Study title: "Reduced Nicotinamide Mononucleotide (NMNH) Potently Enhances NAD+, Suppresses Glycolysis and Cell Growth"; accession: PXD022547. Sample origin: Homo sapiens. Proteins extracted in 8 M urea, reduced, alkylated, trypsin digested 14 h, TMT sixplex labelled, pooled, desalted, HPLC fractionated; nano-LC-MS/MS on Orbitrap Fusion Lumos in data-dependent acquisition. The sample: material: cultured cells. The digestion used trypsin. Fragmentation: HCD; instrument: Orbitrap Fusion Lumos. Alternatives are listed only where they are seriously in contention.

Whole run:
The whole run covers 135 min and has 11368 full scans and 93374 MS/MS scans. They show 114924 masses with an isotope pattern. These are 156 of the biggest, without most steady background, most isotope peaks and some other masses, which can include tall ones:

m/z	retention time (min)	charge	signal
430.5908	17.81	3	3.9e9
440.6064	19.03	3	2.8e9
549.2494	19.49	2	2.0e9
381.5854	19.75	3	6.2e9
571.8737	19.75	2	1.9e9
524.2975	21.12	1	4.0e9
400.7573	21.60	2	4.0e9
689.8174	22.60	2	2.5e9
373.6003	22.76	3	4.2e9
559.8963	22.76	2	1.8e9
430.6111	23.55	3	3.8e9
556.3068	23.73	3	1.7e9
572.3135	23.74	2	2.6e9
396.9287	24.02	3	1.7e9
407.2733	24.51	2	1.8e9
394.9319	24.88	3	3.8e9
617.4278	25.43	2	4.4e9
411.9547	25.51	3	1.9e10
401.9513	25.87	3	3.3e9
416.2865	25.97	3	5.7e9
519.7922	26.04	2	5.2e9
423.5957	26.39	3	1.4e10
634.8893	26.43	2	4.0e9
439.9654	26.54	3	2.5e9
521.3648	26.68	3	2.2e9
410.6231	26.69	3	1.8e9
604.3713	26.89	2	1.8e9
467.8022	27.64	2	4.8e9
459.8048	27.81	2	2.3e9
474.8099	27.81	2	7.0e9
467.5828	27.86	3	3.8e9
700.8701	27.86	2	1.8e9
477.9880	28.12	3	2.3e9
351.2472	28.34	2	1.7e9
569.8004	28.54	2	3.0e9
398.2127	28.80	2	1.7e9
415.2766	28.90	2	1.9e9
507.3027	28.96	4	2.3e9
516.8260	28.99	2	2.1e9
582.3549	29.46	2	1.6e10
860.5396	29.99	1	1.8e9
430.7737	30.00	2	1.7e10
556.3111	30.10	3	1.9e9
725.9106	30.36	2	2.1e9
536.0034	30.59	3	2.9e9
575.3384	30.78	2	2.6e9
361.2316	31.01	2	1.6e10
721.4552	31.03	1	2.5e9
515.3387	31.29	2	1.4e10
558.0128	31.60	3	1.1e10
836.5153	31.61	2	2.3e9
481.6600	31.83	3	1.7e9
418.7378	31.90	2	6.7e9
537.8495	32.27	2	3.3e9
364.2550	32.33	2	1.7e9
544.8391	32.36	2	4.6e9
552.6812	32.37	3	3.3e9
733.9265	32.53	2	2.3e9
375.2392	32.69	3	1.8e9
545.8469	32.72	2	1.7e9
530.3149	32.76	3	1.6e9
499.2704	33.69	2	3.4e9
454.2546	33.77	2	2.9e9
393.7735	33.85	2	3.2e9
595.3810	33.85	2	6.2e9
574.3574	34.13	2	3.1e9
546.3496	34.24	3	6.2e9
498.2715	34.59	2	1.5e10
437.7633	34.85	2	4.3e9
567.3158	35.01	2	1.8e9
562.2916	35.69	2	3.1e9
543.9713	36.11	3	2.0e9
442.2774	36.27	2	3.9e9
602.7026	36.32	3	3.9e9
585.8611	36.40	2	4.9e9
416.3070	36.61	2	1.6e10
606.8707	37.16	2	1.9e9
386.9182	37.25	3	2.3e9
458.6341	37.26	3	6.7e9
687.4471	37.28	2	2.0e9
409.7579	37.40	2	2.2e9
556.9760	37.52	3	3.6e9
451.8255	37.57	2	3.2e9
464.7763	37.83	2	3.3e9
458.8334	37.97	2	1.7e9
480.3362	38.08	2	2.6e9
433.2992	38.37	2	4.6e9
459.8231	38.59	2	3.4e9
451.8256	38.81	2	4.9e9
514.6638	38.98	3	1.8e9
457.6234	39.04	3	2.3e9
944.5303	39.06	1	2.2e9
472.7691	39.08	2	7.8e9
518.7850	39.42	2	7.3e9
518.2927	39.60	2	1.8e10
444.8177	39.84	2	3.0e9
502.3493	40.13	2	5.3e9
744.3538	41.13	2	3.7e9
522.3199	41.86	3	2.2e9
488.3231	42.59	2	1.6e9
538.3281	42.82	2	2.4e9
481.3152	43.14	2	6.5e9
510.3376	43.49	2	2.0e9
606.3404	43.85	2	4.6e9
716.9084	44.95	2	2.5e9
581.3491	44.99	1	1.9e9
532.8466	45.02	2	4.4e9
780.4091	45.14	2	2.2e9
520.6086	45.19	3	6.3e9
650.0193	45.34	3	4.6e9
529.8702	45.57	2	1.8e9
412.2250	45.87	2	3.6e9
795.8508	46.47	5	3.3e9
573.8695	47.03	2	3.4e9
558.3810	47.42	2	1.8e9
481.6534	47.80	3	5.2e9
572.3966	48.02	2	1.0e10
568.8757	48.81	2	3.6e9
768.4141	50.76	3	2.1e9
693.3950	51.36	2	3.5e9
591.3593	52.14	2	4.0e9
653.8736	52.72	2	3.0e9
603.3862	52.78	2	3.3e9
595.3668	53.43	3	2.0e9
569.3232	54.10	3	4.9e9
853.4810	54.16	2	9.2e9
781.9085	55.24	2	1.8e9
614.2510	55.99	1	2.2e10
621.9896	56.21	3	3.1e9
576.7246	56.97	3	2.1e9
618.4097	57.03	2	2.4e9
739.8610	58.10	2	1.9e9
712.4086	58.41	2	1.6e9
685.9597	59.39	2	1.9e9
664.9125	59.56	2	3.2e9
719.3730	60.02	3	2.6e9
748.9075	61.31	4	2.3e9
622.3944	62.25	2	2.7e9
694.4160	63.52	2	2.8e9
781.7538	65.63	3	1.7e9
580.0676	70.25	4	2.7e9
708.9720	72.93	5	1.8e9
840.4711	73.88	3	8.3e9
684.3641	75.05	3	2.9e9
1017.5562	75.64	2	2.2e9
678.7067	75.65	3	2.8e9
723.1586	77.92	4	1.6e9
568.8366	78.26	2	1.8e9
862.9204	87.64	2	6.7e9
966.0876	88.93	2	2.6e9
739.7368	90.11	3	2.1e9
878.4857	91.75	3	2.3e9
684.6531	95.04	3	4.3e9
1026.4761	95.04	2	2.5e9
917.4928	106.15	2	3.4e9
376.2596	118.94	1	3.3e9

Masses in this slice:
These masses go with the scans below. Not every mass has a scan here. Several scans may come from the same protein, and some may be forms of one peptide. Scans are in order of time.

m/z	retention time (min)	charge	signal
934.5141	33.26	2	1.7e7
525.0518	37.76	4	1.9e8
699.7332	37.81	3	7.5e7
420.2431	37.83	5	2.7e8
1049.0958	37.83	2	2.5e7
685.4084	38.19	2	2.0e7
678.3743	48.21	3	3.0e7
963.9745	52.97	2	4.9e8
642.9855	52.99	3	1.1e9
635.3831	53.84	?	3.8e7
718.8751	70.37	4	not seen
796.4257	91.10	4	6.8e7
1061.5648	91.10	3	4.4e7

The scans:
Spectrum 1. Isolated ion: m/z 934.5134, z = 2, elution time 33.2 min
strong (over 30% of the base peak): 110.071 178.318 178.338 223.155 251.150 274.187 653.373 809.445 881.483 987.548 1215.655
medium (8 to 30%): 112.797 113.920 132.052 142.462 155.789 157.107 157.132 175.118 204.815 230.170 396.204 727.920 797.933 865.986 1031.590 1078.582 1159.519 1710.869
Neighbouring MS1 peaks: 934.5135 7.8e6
Annotated peaks: 175.118 -> y1 +R | 274.187 -> y2 +V | 653.373 -> y5 +IHE | 881.483 -> y7 +ID | 727.920 -> y10^2+ +TK(tmt)D | 809.445 -> y11^2+ +Y | 865.986 -> y12^2+ +L | 251.150 -> b2 +HL | 987.548 -> b6 | 1215.655 -> b8 +ID | 797.933 -> b11^2+ +IHE | 157.107 -> y1-H2O | 396.204 -> b3-H2O | 223.155 -> a2 | 110.071 -> imm. H | 230.170 -> intact tag
Leading candidate: HLYTK(tmt)DIDIHEVR
Est. probability: 0.99

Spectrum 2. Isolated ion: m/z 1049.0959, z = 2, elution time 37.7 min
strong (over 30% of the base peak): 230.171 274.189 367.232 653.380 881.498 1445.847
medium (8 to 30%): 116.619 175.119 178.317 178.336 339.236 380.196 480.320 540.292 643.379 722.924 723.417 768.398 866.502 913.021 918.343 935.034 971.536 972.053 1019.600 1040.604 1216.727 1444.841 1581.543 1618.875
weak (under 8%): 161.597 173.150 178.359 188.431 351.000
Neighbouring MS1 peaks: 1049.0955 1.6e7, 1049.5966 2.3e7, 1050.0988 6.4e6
Relative to scan 1, the neutral mass is about 229.16 Da heavier. Shared peaks include scan 1's y1, y2, y5 and y7. Shifted by that mass: scan 1's b2 to 480.320, b6 to 1216.727, b8 to 1444.841.
Annotated peaks: 175.119 -> y1 +R | 274.189 -> y2 +V | 540.292 -> y4 +HE | 653.380 -> y5 +I | 768.398 -> y6 +D | 881.498 -> y7 +I | 367.232 -> b1 +(tmt)-H | 480.320 -> b2 +L | 643.379 -> b3 +Y | 1216.727 -> b6 +TK(tmt)D | 1444.841 -> b8 +ID | 722.924 -> b8^2+ | 339.236 -> a1 | 1040.604 -> precursor-NH3^2+ | 380.196 -> int. IHE | 230.171 -> intact tag | 1445.847 -> b8 iso1
Leading candidate: (tmt)-HLYTK(tmt)DIDIHEVR
Est. probability: 0.99

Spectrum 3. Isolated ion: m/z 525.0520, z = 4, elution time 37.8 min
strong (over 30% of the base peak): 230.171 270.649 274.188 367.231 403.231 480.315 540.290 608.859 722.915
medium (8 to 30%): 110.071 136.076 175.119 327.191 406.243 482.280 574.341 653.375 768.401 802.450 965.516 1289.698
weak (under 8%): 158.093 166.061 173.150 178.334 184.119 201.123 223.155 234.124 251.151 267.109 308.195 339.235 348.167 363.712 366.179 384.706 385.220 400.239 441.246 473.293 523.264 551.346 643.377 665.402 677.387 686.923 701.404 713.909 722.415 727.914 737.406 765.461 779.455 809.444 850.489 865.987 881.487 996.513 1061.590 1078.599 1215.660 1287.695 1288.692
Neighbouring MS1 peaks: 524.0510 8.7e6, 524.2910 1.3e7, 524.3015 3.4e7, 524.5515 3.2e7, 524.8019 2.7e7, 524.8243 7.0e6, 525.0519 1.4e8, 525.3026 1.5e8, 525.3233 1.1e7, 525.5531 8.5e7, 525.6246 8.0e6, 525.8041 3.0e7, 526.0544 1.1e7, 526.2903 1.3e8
Same neutral mass as scan 2, in a different charge state and at about the same time. The peaks in common include that scan's b3, b8^2+, y1, y2, y4, y5, y6 and y7.
Annotated peaks: 175.119 -> y1 +R | 274.188 -> y2 +V | 403.231 -> y3 +E | 540.290 -> y4 +H | 270.649 -> y4^2+ | 653.375 -> y5 +I | 327.191 -> y5^2+ | 768.401 -> y6 +D | 384.706 -> y6^2+ | 881.487 -> y7 +I | 441.246 -> y7^2+ | 996.513 -> y8 +D | 677.387 -> y9^2+ +K(tmt) | 727.914 -> y10^2+ +T | 809.444 -> y11^2+ +Y | 865.987 -> y12^2+ +L | 367.231 -> b1 +(tmt)-H | 184.119 -> b1^2+ | 480.315 -> b2 +L | 643.377 -> b3 +Y | 551.346 -> b5^2+ +TK(tmt) | 608.859 -> b6^2+ +D | 406.243 -> b6^3+ | 665.402 -> b7^2+ +I | 722.915 -> b8^2+ +D | 482.280 -> b8^3+ | 779.455 -> b9^2+ +I | 158.093 -> y1-NH3 | 385.220 -> y3-H2O | 523.264 -> y4-NH3 | 363.712 -> b4-H2O^2+ | 713.909 -> b8-H2O^2+ | 339.235 -> a1 | 223.155 -> int. IH-CO | 251.151 -> int. IH | 267.109 -> int. HE | 366.179 -> int. DIH | 473.293 -> int. K(tmt)D | 574.341 -> int. TK(tmt)D | 701.404 -> int. K(tmt)DID | 737.406 -> int. YTK(tmt)D | 110.071 -> imm. H | 136.076 -> imm. Y | 230.171 -> intact tag
Leading candidate: (tmt)-HLYTK(tmt)DIDIHEVR
Est. probability: 0.99

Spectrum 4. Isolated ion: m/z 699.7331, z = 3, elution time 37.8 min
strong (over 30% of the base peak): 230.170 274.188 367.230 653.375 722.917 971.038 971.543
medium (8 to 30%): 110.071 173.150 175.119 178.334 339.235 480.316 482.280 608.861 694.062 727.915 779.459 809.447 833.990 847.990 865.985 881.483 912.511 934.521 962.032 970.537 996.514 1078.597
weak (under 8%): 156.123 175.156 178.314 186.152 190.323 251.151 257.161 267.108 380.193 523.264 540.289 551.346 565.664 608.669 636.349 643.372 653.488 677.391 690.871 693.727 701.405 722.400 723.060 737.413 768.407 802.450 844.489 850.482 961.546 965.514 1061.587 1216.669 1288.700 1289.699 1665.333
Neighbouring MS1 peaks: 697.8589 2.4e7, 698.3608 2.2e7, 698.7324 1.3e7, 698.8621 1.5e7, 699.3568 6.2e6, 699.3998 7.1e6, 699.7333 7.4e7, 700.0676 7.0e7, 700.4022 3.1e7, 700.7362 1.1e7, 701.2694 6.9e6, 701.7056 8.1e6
The same neutral mass as scan 2, at another charge and at about the same time. The peaks in common include scan 2's b3, b8^2+, y1, y2, y4, y5, y6 and y7.
Annotated peaks: 175.119 -> y1 +R | 274.188 -> y2 +V | 540.289 -> y4 +HE | 653.375 -> y5 +I | 768.407 -> y6 +D | 881.483 -> y7 +I | 996.514 -> y8 +D | 677.391 -> y9^2+ +K(tmt) | 727.915 -> y10^2+ +T | 809.447 -> y11^2+ +Y | 865.985 -> y12^2+ +L | 367.230 -> b1 +(tmt)-H | 480.316 -> b2 +L | 643.372 -> b3 +Y | 551.346 -> b5^2+ +TK(tmt) | 608.861 -> b6^2+ +D | 722.917 -> b8^2+ +ID | 779.459 -> b9^2+ +I | 847.990 -> b10^2+ +H | 912.511 -> b11^2+ +E | 257.161 -> y2-NH3 | 523.264 -> y4-NH3 | 636.349 -> y5-NH3 | 339.235 -> a1 | 693.727 -> precursor-H2O^3+ | 694.062 -> precursor-NH3^3+ | 251.151 -> int. IH | 267.108 -> int. HE | 380.193 -> int. IHE | 701.405 -> int. K(tmt)DID | 110.071 -> imm. H | 230.170 -> intact tag
Leading candidate: (tmt)-HLYTK(tmt)DIDIHEVR
Est. probability: 0.99

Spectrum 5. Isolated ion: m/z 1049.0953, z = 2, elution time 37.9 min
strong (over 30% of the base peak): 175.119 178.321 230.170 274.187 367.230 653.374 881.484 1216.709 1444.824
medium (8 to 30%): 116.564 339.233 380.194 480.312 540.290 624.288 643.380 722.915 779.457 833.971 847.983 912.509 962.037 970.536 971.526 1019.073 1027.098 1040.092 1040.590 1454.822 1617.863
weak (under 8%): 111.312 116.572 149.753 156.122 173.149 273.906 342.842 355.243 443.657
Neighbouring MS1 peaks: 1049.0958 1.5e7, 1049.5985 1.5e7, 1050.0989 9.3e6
The same precursor as scan 2 and at about the same time. Recurring here: that scan's b6, b8, b8^2+, y1, y2, y4, y5 and y7.
Annotated peaks: 175.119 -> y1 +R | 274.187 -> y2 +V | 540.290 -> y4 +HE | 653.374 -> y5 +I | 881.484 -> y7 +ID | 1454.822 -> y10 +TK(tmt)D | 367.230 -> b1 +(tmt)-H | 480.312 -> b2 +L | 643.380 -> b3 +Y | 1216.709 -> b6 +TK(tmt)D | 1444.824 -> b8 +ID | 722.915 -> b8^2+ | 779.457 -> b9^2+ +I | 847.983 -> b10^2+ +H | 912.509 -> b11^2+ +E | 962.037 -> b12^2+ +V | 339.233 -> a1 | 1040.092 -> precursor-H2O^2+ | 1040.590 -> precursor-NH3^2+ | 380.194 -> int. IHE | 230.170 -> intact tag
Leading candidate: (tmt)-HLYTK(tmt)DIDIHEVR
Est. probability: 0.99

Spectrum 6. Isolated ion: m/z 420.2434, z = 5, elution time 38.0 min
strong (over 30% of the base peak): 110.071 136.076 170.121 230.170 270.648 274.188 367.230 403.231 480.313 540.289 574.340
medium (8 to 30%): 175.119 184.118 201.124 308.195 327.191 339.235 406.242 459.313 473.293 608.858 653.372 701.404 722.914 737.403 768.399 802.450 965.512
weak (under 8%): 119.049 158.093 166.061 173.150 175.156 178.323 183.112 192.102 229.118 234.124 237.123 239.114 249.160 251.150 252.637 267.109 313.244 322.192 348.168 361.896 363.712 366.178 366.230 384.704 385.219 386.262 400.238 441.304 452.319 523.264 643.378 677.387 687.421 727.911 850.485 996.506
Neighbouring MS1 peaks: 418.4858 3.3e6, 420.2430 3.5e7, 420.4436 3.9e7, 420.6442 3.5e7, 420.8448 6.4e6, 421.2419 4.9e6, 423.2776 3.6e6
Same neutral mass as scan 3, at another charge and at about the same time. The peaks in common include scan 3's y4^2+, y5, y5^2+, y6, y6^2+, y8, y9^2+ and y10^2+.
Annotated peaks: 175.119 -> y1 +R | 274.188 -> y2 +V | 403.231 -> y3 +E | 540.289 -> y4 +H | 270.648 -> y4^2+ | 653.372 -> y5 +I | 327.191 -> y5^2+ | 768.399 -> y6 +D | 384.704 -> y6^2+ | 996.506 -> y8 +DI | 677.387 -> y9^2+ +K(tmt) | 727.911 -> y10^2+ +T | 367.230 -> b1 +(tmt)-H | 184.118 -> b1^2+ | 480.313 -> b2 +L | 643.378 -> b3 +Y | 322.192 -> b3^2+ | 608.858 -> b6^2+ +TK(tmt)D | 406.242 -> b6^3+ | 722.914 -> b8^2+ +ID | 158.093 -> y1-NH3 | 385.219 -> y3-H2O | 523.264 -> y4-NH3 | 363.712 -> b4-H2O^2+ | 339.235 -> a1 | 452.319 -> a2 | 201.124 -> int. DI-CO | 229.118 -> int. DI | 239.114 -> int. HE-CO | 251.150 -> int. IH | 267.109 -> int. HE | 366.178 -> int. DIH | 441.304 -> int. TK(tmt)-H2O | 459.313 -> int. TK(tmt) | 473.293 -> int. K(tmt)D | 574.340 -> int. TK(tmt)D | 687.421 -> int. TK(tmt)DI | 701.404 -> int. K(tmt)DID | 737.403 -> int. YTK(tmt)D | 110.071 -> imm. H | 136.076 -> imm. Y | 230.170 -> intact tag
Leading candidate: (tmt)-HLYTK(tmt)DIDIHEVR
Est. probability: 0.99

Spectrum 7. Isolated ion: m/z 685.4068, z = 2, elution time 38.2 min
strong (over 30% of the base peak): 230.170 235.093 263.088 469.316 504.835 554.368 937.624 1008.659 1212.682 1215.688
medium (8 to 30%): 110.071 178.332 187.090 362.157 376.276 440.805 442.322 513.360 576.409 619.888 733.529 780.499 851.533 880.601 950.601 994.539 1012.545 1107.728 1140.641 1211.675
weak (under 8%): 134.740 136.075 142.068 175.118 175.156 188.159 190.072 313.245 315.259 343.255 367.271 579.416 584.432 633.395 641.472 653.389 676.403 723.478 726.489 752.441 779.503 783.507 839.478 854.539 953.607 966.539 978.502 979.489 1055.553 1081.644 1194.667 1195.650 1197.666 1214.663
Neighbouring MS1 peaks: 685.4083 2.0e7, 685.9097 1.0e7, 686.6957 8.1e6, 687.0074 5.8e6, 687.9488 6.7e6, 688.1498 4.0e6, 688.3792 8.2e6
Annotated peaks: 376.276 -> y1 +K(tmt) | 733.529 -> y2 +K(tmt) | 880.601 -> y3 +F | 937.624 -> y4 +G | 469.316 -> y4^2+ | 1008.659 -> y5 +A | 504.835 -> y5^2+ | 1107.728 -> y6 +V | 554.368 -> y6^2+ | 619.888 -> y7^2+ +M | 263.088 -> b2 +MM | 362.157 -> b3 +V | 994.539 -> b7 | 235.093 -> a2 | 676.403 -> precursor-H2O^2+ | 633.395 -> int. AGFK(tmt) | 230.170 -> intact tag
Leading candidate: MMVAGFK(tmt)K(tmt)
Est. probability: 0.99

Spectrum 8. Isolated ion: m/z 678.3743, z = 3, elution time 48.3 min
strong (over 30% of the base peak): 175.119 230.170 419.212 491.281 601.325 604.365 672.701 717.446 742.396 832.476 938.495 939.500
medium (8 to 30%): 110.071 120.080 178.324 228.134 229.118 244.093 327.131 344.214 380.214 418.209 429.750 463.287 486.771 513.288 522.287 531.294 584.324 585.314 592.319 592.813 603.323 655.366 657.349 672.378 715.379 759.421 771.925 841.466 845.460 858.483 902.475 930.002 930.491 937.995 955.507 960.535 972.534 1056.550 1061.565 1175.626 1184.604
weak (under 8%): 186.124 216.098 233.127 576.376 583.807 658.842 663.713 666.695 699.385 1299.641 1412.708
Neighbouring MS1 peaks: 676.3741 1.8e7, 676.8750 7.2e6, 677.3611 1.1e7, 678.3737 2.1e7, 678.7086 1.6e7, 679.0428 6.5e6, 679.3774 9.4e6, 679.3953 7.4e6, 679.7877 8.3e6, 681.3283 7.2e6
Annotated peaks: 175.119 -> y1 +R | 759.421 -> y7 | 380.214 -> y7^2+ | 858.483 -> y8 +V | 429.750 -> y8^2+ | 972.534 -> y9 +N | 486.771 -> y9^2+ | 601.325 -> y11^2+ +QT | 658.842 -> y12^2+ +D | 715.379 -> y13^2+ +L | 771.925 -> y14^2+ +I | 845.460 -> y15^2+ +F | 344.214 -> b1 +(tmt)-N | 491.281 -> b2 +F | 604.365 -> b3 +I | 717.446 -> b4 +L | 832.476 -> b5 +D | 960.535 -> b6 +Q | 1175.626 -> b8 +TN | 930.002 -> b15^2+ | 513.288 -> y4-NH3 | 584.324 -> y5-NH3 | 655.366 -> y6-NH3 | 742.396 -> y7-NH3 | 841.466 -> y8-NH3 | 955.507 -> y9-NH3 | 1056.550 -> y10-NH3 | 1184.604 -> y11-NH3 | 592.319 -> y11-H2O^2+ | 592.813 -> y11-NH3^2+ | 1299.641 -> y12-NH3 | 1412.708 -> y13-NH3 | 463.287 -> a2 | 576.376 -> a3 | 672.701 -> precursor-NH3^3+ | 216.098 -> int. TN | 229.118 -> int. LD | 244.093 -> int. DQ | 120.080 -> imm. F | 230.170 -> intact tag
Leading candidate: (tmt)-NFILDQTNVSAAAQRR
Est. probability: 0.99

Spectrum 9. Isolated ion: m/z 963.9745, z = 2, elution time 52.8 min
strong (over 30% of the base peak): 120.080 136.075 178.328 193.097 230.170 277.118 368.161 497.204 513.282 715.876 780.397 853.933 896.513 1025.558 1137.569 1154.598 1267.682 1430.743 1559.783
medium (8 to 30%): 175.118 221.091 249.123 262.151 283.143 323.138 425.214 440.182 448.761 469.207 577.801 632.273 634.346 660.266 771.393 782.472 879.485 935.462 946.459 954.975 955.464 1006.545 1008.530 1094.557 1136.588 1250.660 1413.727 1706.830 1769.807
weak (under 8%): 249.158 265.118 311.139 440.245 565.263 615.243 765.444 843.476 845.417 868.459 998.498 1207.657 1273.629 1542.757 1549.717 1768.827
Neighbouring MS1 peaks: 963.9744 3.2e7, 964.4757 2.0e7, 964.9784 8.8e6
Annotated peaks: 175.118 -> y1 +R | 262.151 -> y2 +S | 425.214 -> y3 +Y | 782.472 -> y4 +K(tmt) | 896.513 -> y5 +N | 1025.558 -> y6 +E | 513.282 -> y6^2+ | 1154.598 -> y7 +E | 577.801 -> y7^2+ | 1267.682 -> y8 +I | 634.346 -> y8^2+ | 1430.743 -> y9 +Y | 715.876 -> y9^2+ | 1559.783 -> y10 +E | 780.397 -> y10^2+ | 853.933 -> y11^2+ +F | 935.462 -> y12^2+ +Y | 221.091 -> b2 +GY | 368.161 -> b3 +F | 497.204 -> b4 +E | 660.266 -> b5 +Y | 765.444 -> y4-NH3 | 879.485 -> y5-NH3 | 1008.530 -> y6-NH3 | 1136.588 -> y7-H2O | 1137.569 -> y7-NH3 | 1250.660 -> y8-NH3 | 1413.727 -> y9-NH3 | 1542.757 -> y10-NH3 | 771.393 -> y10-H2O^2+ | 845.417 -> y11-NH3^2+ | 193.097 -> a2 | 469.207 -> a4 | 632.273 -> a5 | 954.975 -> precursor-H2O^2+ | 955.464 -> precursor-NH3^2+ | 249.123 -> int. FE-CO | 277.118 -> int. FE | 283.143 -> int. YF-CO | 311.139 -> int. YF | 440.182 -> int. YFE | 120.080 -> imm. F | 136.075 -> imm. Y | 230.170 -> intact tag
Leading candidate: GYFEYIEENK(tmt)YSR
Est. probability: 0.99

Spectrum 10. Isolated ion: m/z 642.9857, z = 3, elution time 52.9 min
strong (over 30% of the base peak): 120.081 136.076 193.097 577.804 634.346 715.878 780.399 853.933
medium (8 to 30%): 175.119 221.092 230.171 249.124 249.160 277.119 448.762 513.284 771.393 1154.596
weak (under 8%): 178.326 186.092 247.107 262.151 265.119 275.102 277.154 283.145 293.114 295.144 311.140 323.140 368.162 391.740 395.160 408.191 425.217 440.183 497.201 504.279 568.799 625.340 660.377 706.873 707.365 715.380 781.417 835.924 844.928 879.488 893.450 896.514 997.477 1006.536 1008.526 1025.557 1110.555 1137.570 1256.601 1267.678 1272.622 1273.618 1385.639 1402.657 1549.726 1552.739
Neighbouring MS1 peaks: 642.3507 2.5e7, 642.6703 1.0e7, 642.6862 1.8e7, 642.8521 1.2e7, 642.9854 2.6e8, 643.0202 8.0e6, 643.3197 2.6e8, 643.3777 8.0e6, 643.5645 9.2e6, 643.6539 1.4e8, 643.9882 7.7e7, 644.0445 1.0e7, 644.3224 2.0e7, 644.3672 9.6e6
The same neutral mass as scan 9, in a different charge state and at about the same time. Recurring here: scan 9's y6^2+, y7, y7^2+, y8, y8^2+, y9^2+, y10^2+ and y11^2+.
Annotated peaks: 175.119 -> y1 +R | 262.151 -> y2 +S | 425.217 -> y3 +Y | 391.740 -> y4^2+ +K(tmt) | 896.514 -> y5 +N | 448.762 -> y5^2+ | 1025.557 -> y6 +E | 513.284 -> y6^2+ | 1154.596 -> y7 +E | 577.804 -> y7^2+ | 1267.678 -> y8 +I | 634.346 -> y8^2+ | 715.878 -> y9^2+ +Y | 780.399 -> y10^2+ +E | 853.933 -> y11^2+ +F | 221.092 -> b2 +GY | 368.162 -> b3 +F | 497.201 -> b4 +E | 408.191 -> y3-NH3 | 879.488 -> y5-NH3 | 1008.526 -> y6-NH3 | 504.279 -> y6-H2O^2+ | 1137.570 -> y7-NH3 | 568.799 -> y7-H2O^2+ | 625.340 -> y8-H2O^2+ | 706.873 -> y9-H2O^2+ | 707.365 -> y9-NH3^2+ | 771.393 -> y10-H2O^2+ | 844.928 -> y11-H2O^2+ | 193.097 -> a2 | 249.124 -> int. FE-CO | 249.160 -> int. YI-CO | 265.119 -> int. EY-CO | 275.102 -> int. EY-H2O | 277.119 -> int. FE | 277.154 -> int. YI | 283.145 -> int. YF-CO | 293.114 -> int. EY | 311.140 -> int. YF | 440.183 -> int. YFE | 120.081 -> imm. F | 136.076 -> imm. Y | 230.171 -> intact tag
Leading candidate: GYFEYIEENK(tmt)YSR
Est. probability: 0.99

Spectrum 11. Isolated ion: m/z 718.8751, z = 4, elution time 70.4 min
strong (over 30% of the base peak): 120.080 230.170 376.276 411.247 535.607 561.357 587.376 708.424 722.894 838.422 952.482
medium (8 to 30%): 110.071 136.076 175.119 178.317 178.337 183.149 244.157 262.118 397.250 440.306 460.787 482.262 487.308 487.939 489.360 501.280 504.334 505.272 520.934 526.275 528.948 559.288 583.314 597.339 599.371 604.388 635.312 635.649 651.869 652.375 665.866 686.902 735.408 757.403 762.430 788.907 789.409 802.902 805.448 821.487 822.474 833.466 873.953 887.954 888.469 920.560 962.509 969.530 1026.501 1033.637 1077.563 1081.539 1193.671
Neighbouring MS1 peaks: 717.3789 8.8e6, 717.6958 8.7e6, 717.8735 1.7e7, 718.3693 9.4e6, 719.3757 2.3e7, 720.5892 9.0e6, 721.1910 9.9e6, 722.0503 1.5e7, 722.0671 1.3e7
Annotated peaks: 376.276 -> y1 +K(tmt) | 504.334 -> y2 +Q | 561.357 -> y3 +G | 708.424 -> y4 +F | 822.474 -> y5 +N | 969.530 -> y6 +F | 1026.501 -> y15^2+ | 440.306 -> b2 +(tmt)-PL | 587.376 -> b3 +F | 821.487 -> b5 +PH | 411.247 -> b5^2+ | 920.560 -> b6 +V | 460.787 -> b6^2+ | 1033.637 -> b7 +L | 1193.671 -> b8 +C(cam) | 597.339 -> b8^2+ | 665.866 -> b9^2+ +H | 722.894 -> b10^2+ +N | 482.262 -> b10^3+ | 802.902 -> b11^2+ +C(cam) | 535.607 -> b11^3+ | 838.422 -> b12^2+ +A | 559.288 -> b12^3+ | 887.954 -> b13^2+ +V | 952.482 -> b14^2+ +E | 635.312 -> b14^3+ | 487.308 -> y2-NH3 | 244.157 -> y2-NH3^2+ | 805.448 -> y5-NH3 | 1081.539 -> y7-NH3 | 262.118 -> int. FN | 110.071 -> imm. H | 120.080 -> imm. F | 230.170 -> intact tag | 635.649 -> b14^3+ iso1
Leading candidate: (tmt)-PLFPHVLC(cam)HNC(cam)AVEFNFGQK(tmt)
Est. probability: 0.99

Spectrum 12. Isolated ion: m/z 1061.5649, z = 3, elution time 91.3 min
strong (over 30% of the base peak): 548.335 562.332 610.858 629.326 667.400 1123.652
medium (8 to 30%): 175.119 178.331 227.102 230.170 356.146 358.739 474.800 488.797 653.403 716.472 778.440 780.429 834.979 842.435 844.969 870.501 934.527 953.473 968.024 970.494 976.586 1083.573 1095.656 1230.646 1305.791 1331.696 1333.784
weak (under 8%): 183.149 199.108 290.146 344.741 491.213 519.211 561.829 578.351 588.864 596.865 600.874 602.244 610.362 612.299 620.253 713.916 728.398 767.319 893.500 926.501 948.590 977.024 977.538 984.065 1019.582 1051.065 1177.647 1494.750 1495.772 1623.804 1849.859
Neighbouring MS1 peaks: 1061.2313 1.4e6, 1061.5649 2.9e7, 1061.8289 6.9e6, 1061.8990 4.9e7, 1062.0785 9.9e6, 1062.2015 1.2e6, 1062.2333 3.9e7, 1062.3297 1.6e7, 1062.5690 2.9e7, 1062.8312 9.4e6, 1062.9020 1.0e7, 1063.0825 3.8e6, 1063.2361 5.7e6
Annotated peaks: 175.119 -> y1 +R | 290.146 -> y2 +D | 629.326 -> y5 +PLE | 728.398 -> y6 +V | 842.435 -> y7 +N | 970.494 -> y8 +Q | 1083.573 -> y9 +I | 1230.646 -> y10 +F | 1331.696 -> y11 +T | 1494.750 -> y12 +Y | 1623.804 -> y13 +E | 716.472 -> b2 +(tmt)-EK(tmt) | 358.739 -> b2^2+ | 976.586 -> b4 +PY | 488.797 -> b4^2+ | 1123.652 -> b5 +F | 562.332 -> b5^2+ | 610.858 -> b6^2+ +P | 1333.784 -> b7 +I | 667.400 -> b7^2+ | 844.969 -> b10^2+ +PEE | 926.501 -> b11^2+ +Y | 977.024 -> b12^2+ +T | 612.299 -> y5-NH3 | 953.473 -> y8-NH3 | 968.024 -> b12-H2O^2+ | 1495.772 -> b21-H2O^2+ | 948.590 -> a4 | 1095.656 -> a5 | 1305.791 -> a7 | 199.108 -> int. PE-CO | 227.102 -> int. PE | 356.146 -> int. PEE | 519.211 -> int. PEEY | 620.253 -> int. PEEYT | 230.170 -> intact tag
Leading candidate: (tmt)-EK(tmt)PYFPIPEEYTFIQNVPLEDR
Est. probability: 0.99

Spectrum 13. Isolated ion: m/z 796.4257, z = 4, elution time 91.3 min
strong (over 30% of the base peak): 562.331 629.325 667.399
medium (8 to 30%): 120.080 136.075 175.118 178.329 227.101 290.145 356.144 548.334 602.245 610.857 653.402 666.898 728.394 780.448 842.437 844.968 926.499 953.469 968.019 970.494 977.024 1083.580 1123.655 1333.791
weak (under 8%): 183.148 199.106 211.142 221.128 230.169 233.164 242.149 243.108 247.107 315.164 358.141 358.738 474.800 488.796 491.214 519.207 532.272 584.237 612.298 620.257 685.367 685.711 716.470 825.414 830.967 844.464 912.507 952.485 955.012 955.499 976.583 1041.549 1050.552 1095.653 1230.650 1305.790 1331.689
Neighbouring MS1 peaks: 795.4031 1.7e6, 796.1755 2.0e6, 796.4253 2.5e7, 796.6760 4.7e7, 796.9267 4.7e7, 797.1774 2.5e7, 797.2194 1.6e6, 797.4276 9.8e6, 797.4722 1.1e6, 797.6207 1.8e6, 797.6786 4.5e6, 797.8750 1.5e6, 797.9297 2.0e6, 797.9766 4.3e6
The same neutral mass as scan 12, in a different charge state and at about the same time. Shared peaks include scan 12's y2, y5, y6, y7, y8, y9, y10 and y11.
Annotated peaks: 175.118 -> y1 +R | 290.145 -> y2 +D | 532.272 -> y4 +LE | 629.325 -> y5 +P | 315.164 -> y5^2+ | 728.394 -> y6 +V | 842.437 -> y7 +N | 970.494 -> y8 +Q | 1083.580 -> y9 +I | 1230.650 -> y10 +F | 1331.689 -> y11 +T | 716.470 -> b2 +(tmt)-EK(tmt) | 358.738 -> b2^2+ | 976.583 -> b4 +PY | 488.796 -> b4^2+ | 1123.655 -> b5 +F | 562.331 -> b5^2+ | 610.857 -> b6^2+ +P | 1333.791 -> b7 +I | 667.399 -> b7^2+ | 780.448 -> b9^2+ +PE | 844.968 -> b10^2+ +E | 926.499 -> b11^2+ +Y | 977.024 -> b12^2+ +T | 1050.552 -> b13^2+ +F | 612.298 -> y5-NH3 | 825.414 -> y7-NH3 | 952.485 -> y8-H2O | 953.469 -> y8-NH3 | 968.019 -> b12-H2O^2+ | 1041.549 -> b13-H2O^2+ | 1095.653 -> a5 | 1305.790 -> a7 | 183.148 -> int. PI-CO | 199.106 -> int. PE-CO | 211.142 -> int. PI | 227.101 -> int. PE | 242.149 -> int. IQ | 243.108 -> int. QN | 356.144 -> int. PEE | 519.207 -> int. PEEY | 620.257 -> int. PEEYT | 120.080 -> imm. F | 136.075 -> imm. Y | 230.169 -> intact tag
Leading candidate: (tmt)-EK(tmt)PYFPIPEEYTFIQNVPLEDR
Est. probability: 0.98

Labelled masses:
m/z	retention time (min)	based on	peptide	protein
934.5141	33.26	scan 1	HLYTK(tmt)DIDIHEVR	HNRNPU
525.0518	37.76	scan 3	(tmt)-HLYTK(tmt)DIDIHEVR	HNRNPU
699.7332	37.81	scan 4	(tmt)-HLYTK(tmt)DIDIHEVR	HNRNPU
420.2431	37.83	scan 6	(tmt)-HLYTK(tmt)DIDIHEVR	HNRNPU
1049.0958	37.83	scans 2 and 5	(tmt)-HLYTK(tmt)DIDIHEVR	HNRNPU
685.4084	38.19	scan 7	MMVAGFK(tmt)K(tmt)	HNRNPU
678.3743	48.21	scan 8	(tmt)-NFILDQTNVSAAAQRR	HNRNPU
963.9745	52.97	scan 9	GYFEYIEENK(tmt)YSR	HNRNPU
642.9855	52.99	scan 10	GYFEYIEENK(tmt)YSR	HNRNPU
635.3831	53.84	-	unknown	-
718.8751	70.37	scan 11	(tmt)-PLFPHVLC(cam)HNC(cam)AVEFNFGQK(tmt)	HNRNPU
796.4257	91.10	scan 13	(tmt)-EK(tmt)PYFPIPEEYTFIQNVPLEDR	HNRNPU
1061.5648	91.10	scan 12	(tmt)-EK(tmt)PYFPIPEEYTFIQNVPLEDR	HNRNPU

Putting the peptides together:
- Scans 1, 2, 3, 4, 5, 6, 7, 8, 9, 10, 11, 12 and 13: 6 peptides of Heterogeneous nuclear ribonucleoprotein U (HNRNPU, Q00839). These scans cover residues 256-268, 348-360, 443-484, 537-544 and 576-591 of its 825 residues.